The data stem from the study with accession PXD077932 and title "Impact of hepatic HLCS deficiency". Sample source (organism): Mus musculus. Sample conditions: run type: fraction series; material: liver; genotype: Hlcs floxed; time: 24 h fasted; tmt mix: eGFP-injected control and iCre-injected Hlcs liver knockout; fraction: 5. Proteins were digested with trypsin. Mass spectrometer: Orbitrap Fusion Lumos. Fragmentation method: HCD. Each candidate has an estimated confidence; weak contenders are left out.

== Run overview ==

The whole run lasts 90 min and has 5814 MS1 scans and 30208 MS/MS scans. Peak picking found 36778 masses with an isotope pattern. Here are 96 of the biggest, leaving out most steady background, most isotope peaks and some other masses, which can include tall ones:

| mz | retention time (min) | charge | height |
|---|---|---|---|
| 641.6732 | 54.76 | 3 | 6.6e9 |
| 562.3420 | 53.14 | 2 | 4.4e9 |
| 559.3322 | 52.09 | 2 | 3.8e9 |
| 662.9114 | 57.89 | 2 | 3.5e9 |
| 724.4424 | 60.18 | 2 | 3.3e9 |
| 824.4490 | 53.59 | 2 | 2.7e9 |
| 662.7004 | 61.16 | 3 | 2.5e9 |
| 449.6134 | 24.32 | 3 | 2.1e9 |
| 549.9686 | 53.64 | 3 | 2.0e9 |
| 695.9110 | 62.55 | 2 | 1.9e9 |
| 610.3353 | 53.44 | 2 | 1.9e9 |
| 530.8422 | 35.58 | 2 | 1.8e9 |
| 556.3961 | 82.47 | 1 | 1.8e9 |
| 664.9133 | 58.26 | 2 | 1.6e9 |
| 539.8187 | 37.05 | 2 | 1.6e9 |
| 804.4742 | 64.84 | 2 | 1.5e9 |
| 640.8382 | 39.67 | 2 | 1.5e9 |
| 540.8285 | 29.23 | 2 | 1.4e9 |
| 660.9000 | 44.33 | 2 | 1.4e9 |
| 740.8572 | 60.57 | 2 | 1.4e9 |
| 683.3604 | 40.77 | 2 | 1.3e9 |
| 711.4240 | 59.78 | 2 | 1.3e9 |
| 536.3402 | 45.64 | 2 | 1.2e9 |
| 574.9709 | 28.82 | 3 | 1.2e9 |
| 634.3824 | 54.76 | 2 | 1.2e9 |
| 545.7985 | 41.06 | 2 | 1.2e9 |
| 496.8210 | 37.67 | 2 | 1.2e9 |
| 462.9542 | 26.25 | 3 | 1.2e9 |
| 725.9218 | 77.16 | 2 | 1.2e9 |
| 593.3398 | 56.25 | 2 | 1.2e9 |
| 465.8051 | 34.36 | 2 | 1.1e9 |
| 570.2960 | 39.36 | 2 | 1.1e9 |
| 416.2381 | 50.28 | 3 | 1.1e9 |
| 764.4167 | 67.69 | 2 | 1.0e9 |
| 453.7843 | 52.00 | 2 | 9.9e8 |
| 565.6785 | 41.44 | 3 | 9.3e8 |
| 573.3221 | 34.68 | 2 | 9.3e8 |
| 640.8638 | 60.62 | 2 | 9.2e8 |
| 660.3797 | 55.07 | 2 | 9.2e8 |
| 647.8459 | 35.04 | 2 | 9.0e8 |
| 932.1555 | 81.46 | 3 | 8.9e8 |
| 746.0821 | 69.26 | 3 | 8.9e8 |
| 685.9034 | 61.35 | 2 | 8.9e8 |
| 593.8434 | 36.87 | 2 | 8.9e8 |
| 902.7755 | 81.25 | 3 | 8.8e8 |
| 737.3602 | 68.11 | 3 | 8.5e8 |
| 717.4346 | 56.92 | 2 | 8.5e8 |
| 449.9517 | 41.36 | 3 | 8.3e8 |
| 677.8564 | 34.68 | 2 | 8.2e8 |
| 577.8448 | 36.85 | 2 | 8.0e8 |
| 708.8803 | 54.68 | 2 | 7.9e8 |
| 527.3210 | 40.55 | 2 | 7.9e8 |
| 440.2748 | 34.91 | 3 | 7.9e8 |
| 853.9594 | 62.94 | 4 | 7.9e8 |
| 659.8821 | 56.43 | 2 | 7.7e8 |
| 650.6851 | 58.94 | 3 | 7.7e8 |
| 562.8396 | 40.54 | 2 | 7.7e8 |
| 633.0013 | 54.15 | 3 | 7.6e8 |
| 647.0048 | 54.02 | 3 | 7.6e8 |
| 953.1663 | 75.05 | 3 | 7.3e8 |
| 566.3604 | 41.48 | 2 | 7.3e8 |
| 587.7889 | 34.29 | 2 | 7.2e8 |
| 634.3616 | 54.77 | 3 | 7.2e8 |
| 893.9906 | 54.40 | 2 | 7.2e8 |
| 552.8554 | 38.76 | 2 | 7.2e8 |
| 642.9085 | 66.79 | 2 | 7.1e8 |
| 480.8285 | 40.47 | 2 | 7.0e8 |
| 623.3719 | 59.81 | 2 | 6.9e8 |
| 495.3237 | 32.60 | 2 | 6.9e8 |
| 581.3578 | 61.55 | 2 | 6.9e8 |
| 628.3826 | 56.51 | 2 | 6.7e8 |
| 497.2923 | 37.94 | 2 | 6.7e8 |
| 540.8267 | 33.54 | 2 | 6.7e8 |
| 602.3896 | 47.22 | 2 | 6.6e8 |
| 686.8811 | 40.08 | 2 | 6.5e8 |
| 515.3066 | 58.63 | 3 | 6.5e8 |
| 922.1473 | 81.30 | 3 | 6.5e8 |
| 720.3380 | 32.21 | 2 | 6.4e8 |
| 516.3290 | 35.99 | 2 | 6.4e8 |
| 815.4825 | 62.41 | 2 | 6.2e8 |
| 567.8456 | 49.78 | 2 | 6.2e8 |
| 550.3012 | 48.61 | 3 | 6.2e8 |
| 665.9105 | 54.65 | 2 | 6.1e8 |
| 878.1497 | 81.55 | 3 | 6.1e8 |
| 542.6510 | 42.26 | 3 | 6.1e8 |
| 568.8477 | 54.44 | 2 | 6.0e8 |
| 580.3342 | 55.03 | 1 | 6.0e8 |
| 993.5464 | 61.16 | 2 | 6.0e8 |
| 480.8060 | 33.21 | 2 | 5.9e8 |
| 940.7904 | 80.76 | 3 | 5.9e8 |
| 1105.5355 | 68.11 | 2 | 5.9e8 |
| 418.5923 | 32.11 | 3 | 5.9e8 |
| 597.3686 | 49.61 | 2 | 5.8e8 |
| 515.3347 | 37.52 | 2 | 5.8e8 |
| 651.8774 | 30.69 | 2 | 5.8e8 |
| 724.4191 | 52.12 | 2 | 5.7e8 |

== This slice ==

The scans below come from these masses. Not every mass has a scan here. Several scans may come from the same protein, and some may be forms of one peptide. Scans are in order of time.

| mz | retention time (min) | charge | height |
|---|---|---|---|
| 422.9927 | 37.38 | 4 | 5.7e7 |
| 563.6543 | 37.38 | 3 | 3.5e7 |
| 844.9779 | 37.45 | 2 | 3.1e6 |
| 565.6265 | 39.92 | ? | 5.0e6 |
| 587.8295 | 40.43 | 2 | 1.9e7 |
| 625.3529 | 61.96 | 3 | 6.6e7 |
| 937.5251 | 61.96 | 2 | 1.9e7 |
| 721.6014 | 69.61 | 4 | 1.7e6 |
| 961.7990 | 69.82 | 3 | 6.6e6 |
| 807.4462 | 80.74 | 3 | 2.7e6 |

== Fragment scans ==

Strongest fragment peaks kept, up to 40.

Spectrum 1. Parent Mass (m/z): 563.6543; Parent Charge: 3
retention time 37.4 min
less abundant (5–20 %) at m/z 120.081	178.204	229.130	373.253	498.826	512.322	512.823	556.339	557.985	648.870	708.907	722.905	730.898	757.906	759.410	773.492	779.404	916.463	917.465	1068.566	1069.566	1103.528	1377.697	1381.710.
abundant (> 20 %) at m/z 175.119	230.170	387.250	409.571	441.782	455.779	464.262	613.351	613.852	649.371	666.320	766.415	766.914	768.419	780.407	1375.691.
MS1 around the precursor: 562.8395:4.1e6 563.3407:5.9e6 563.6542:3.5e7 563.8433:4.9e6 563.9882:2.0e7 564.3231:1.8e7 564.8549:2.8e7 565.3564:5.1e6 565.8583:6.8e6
Assigned peaks:
- F immonium, 120.081
- y1, 175.119
- y2-NH3, 229.130
- intact tag, 230.170
- b3++, 387.250
- b4++, 455.779
- y4, 464.262
- b5++, 512.322
- b7++, 613.351
- b8++, 648.870
- y6, 666.320
- b3, 773.492
- y7, 779.404
- y8, 916.463
Leading candidate: (tmt)-K(tmt)GEHLSDAFAR
Est. probability: 99%
From: Glutathione S-transferase theta-1 (Gstt1, Q64471)

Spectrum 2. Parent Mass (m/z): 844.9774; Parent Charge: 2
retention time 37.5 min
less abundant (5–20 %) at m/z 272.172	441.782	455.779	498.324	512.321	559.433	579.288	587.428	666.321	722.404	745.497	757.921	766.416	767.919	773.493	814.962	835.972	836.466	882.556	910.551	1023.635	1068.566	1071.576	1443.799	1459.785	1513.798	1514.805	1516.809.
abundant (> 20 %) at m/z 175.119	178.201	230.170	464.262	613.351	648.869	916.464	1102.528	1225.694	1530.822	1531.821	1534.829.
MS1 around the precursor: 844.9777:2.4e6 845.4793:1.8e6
The same neutral mass as scan 1, in a different charge state and at about the same time. Recurring here: that scan's b3, b5++, b7++, b8++, y1, y4, y6 and y8.
Assigned peaks:
- y1, 175.119
- intact tag, 230.170
- y4, 464.262
- b5++, 512.321
- a1, 559.433
- y5, 579.288
- b1, 587.428
- b7++, 613.351
- b8++, 648.869
- y6, 666.321
- b9++, 722.404
- a3, 745.497
- b10++, 757.921
- b3, 773.493
- p-H2O++, 835.972
- p-NH3++, 836.466
- a4, 882.556
- b4, 910.551
- y8, 916.464
- b5, 1023.635
- y10, 1102.528
- b7, 1225.694
- b9, 1443.799
Leading candidate: (tmt)-K(tmt)GEHLSDAFAR
Est. probability: 99%
From: Glutathione S-transferase theta-1 (Gstt1, Q64471)

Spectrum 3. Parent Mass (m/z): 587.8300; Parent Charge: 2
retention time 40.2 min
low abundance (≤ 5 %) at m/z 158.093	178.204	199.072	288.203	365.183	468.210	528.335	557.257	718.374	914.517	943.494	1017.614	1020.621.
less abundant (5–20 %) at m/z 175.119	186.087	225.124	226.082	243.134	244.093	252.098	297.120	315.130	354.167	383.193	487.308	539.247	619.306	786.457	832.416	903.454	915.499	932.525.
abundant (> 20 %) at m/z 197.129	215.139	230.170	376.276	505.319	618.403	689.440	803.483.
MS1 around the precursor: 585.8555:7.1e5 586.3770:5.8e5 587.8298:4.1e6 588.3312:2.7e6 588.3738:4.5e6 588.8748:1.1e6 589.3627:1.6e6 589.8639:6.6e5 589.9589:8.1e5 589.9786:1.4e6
Assigned peaks:
- int(NA-CO), 158.093
- int(NA), 186.087
- a2, 215.139
- b2-H2O, 225.124
- int(EN-H2O), 226.082
- intact tag, 230.170
- b2, 243.134
- int(EN), 244.093
- int(ENA-H2O), 297.120
- int(ENA), 315.130
- b3-H2O, 354.167
- y1, 376.276
- b4-H2O, 468.210
- y2-H2O, 487.308
- y2, 505.319
- b5-H2O, 539.247
- b5, 557.257
- y3, 618.403
- y4, 689.440
- y5-NH3, 786.457
- y5, 803.483
- y6-H2O, 914.517
- y6-NH3, 915.499
- y6, 932.525
Leading candidate: ELENALEK(tmt)
Est. probability: 99%
From: Porphobilinogen deaminase (Hmbs, P22907)

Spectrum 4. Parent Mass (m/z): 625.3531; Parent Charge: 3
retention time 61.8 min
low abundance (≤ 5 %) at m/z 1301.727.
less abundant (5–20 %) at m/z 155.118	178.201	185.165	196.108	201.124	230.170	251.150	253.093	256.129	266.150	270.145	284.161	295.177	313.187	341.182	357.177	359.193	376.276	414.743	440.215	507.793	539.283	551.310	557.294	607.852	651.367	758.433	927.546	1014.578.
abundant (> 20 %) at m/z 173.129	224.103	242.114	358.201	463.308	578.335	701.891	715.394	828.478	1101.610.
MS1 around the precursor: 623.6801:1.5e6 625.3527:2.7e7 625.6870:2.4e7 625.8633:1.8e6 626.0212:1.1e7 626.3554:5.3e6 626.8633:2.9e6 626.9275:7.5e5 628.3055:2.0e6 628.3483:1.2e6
Assigned peaks:
- int(TV-CO), 173.129
- int(TV), 201.124
- intact tag, 230.170
- b3-H2O, 242.114
- int(LH), 251.150
- int(HD), 253.093
- b4-H2O, 341.182
- y4++, 358.201
- b4, 359.193
- y1, 376.276
- y5++, 414.743
- y2, 463.308
- y7++, 507.793
- y8++, 551.310
- y3, 578.335
- y9++, 607.852
- y10++, 651.367
- y11++, 701.891
- y4, 715.394
- y12++, 758.433
- y5, 828.478
- y6, 927.546
- y7, 1014.578
- y8, 1101.610
- y10, 1301.727
Leading candidate: GTTVITSLSSVLHDSK(tmt)
Est. probability: 99%
From: Cytochrome P450 2C29 (Cyp2c29, Q64458)

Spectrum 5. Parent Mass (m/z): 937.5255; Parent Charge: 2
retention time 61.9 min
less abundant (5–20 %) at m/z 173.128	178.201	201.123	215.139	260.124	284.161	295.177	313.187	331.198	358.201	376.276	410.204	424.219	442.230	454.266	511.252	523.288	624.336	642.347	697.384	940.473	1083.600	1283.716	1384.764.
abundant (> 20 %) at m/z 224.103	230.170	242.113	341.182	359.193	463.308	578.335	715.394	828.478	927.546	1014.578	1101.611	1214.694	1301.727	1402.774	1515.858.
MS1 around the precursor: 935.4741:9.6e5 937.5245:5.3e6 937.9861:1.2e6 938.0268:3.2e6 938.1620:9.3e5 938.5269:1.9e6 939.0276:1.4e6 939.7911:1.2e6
Same neutral mass as scan 4, at another charge and at about the same time. Shared peaks include that scan's y2, y3, y4, y5, y6, y7, y8 and y10.
Assigned peaks:
- int(TV-CO), 173.128
- int(TV), 201.123
- int(IT), 215.139
- intact tag, 230.170
- b3-H2O, 242.113
- b3, 260.124
- a4, 331.198
- b4-H2O, 341.182
- b4, 359.193
- y1, 376.276
- b5-H2O, 454.266
- y2, 463.308
- y3, 578.335
- b7-H2O, 642.347
- y4-H2O, 697.384
- y4, 715.394
- y5, 828.478
- y6, 927.546
- y7, 1014.578
- y8-H2O, 1083.600
- y8, 1101.611
- y9, 1214.694
- y10-H2O, 1283.716
- y10, 1301.727
- y11-H2O, 1384.764
- y11, 1402.774
- y12, 1515.858
Leading candidate: GTTVITSLSSVLHDSK(tmt)
Est. probability: 99%
From: Cytochrome P450 2C29 (Cyp2c29, Q64458)

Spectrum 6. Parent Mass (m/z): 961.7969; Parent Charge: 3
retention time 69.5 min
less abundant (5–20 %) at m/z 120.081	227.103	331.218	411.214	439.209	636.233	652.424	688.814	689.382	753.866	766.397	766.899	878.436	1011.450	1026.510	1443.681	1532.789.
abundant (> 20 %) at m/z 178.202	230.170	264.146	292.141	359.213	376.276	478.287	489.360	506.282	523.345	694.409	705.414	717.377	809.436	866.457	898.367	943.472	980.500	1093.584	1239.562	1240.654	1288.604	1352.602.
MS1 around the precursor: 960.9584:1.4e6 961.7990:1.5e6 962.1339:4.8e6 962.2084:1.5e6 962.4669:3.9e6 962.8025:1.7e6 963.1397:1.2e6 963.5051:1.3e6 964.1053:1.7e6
Assigned peaks:
- F immonium, 120.081
- int(PE), 227.103
- intact tag, 230.170
- int(PGH), 292.141
- a1, 331.218
- b1, 359.213
- y1, 376.276
- int(PGHF), 439.209
- a2, 478.287
- b2, 506.282
- y2, 523.345
- int(PEM(ox)FD), 636.233
- a4, 689.382
- y4, 694.409
- b4, 717.377
- y12++, 766.397
- y12++ 13C, 766.899
- y5, 809.436
- y6, 866.457
- b6, 943.472
- y7, 980.500
- b7-CH4SO, 1026.510
- y8, 1093.584
- y9, 1240.654
- b9-CH4SO, 1288.604
- b9, 1352.602
Leading candidate: (tmt)-EFPNPEM(ox)FDPGHFLNGN(deam)GNFK(tmt)
Est. probability: 98%
From: Cytochrome P450 2C29 (Cyp2c29, Q64458)

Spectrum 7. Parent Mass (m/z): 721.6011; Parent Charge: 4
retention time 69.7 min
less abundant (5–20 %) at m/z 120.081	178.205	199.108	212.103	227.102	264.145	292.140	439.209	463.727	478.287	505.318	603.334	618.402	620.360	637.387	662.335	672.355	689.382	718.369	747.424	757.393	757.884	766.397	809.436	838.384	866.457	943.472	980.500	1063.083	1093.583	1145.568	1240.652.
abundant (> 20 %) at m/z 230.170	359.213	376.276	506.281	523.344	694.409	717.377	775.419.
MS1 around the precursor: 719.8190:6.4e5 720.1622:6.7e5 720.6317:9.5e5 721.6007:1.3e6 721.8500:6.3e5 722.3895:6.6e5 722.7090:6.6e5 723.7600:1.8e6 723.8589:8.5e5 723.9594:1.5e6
Same neutral mass as scan 6, in a different charge state and at about the same time. The peaks in common include that scan's y2, y4, y5, y6, y7, y8, y9 and y12++.
Assigned peaks:
- F immonium, 120.081
- int(PE-CO), 199.108
- int(PN), 212.103
- int(PE), 227.102
- intact tag, 230.170
- int(PGH), 292.140
- b1, 359.213
- y1, 376.276
- int(PGHF), 439.209
- a2, 478.287
- b2, 506.281
- y2, 523.344
- b3, 603.334
- y3-NH3, 620.360
- y3, 637.387
- a4, 689.382
- y4, 694.409
- b4, 717.377
- y12-NH3++, 757.884
- y12++, 766.397
- y5, 809.436
- y6, 866.457
- b6, 943.472
- y7, 980.500
- y8, 1093.583
- y9, 1240.652
Leading candidate: (tmt)-EFPNPEM(ox)FDPGHFLNGN(deam)GNFK(tmt)
Est. probability: 95%
From: Cytochrome P450 2C29 (Cyp2c29, Q64458)

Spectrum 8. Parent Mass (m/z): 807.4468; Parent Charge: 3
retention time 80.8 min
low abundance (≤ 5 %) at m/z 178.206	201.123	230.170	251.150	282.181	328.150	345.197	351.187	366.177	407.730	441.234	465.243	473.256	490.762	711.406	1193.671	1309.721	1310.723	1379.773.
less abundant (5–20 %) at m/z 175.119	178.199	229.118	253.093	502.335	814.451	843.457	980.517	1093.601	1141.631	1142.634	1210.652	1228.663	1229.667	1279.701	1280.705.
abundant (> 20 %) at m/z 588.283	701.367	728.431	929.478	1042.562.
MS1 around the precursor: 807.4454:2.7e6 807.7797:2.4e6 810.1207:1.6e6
Assigned peaks:
- y1, 175.119
- int(DI-CO), 201.123
- int(DI), 229.118
- intact tag, 230.170
- int(LH), 251.150
- int(HD), 253.093
- int(PET), 328.150
- b1, 345.197
- int(LHD), 366.177
- int(PETL), 441.234
- int(VLHD), 465.243
- b2, 473.256
- y8++, 490.762
- y4, 502.335
- b3, 588.283
- b4, 701.367
- y6-NH3, 711.406
- y6, 728.431
- b5, 814.451
- y7, 843.457
- b6, 929.478
- y8, 980.517
- b7, 1042.562
- y9, 1093.601
- b8, 1141.631
- b8 13C, 1142.634
- b9-H2O, 1210.652
- b9, 1228.663
- b9 13C, 1229.667
- y11, 1279.701
- y11 13C, 1280.705
- b10-H2O, 1309.721
- b10-H2O 13C, 1310.723
Leading candidate: (tmt)-DQDILDLVSVLHDPETLLR
Est. probability: 99%
From: Porphobilinogen deaminase (Hmbs, P22907)

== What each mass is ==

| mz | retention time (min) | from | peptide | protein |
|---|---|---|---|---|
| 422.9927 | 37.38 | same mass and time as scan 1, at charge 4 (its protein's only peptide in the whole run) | (tmt)-K(tmt)GEHLSDAFAR | Gstt1 (rests on one peptide) |
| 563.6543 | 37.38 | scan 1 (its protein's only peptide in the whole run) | (tmt)-K(tmt)GEHLSDAFAR | Gstt1 (rests on one peptide) |
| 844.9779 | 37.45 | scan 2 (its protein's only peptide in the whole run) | (tmt)-K(tmt)GEHLSDAFAR | Gstt1 (rests on one peptide) |
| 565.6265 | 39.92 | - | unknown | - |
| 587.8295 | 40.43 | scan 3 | ELENALEK(tmt) | Hmbs |
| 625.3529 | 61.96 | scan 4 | GTTVITSLSSVLHDSK(tmt) | Cyp2c29 |
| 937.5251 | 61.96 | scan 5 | GTTVITSLSSVLHDSK(tmt) | Cyp2c29 |
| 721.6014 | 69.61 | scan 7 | (tmt)-EFPNPEM(ox)FDPGHFLNGN(deam)GNFK(tmt) | Cyp2c29 |
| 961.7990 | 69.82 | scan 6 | (tmt)-EFPNPEM(ox)FDPGHFLNGN(deam)GNFK(tmt) | Cyp2c29 |
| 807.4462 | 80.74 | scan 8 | (tmt)-DQDILDLVSVLHDPETLLR | Hmbs |

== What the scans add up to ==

- Scans 3 and 8: 2 peptides of Porphobilinogen deaminase (Hmbs, P22907). These scans cover residues 80-87 and 228-246 of its 361 residues.
- Scans 4, 5, 6 and 7: 2 peptides of Cytochrome P450 2C29 (Cyp2c29, Q64458). These scans cover residues 384-420 of its 490 residues.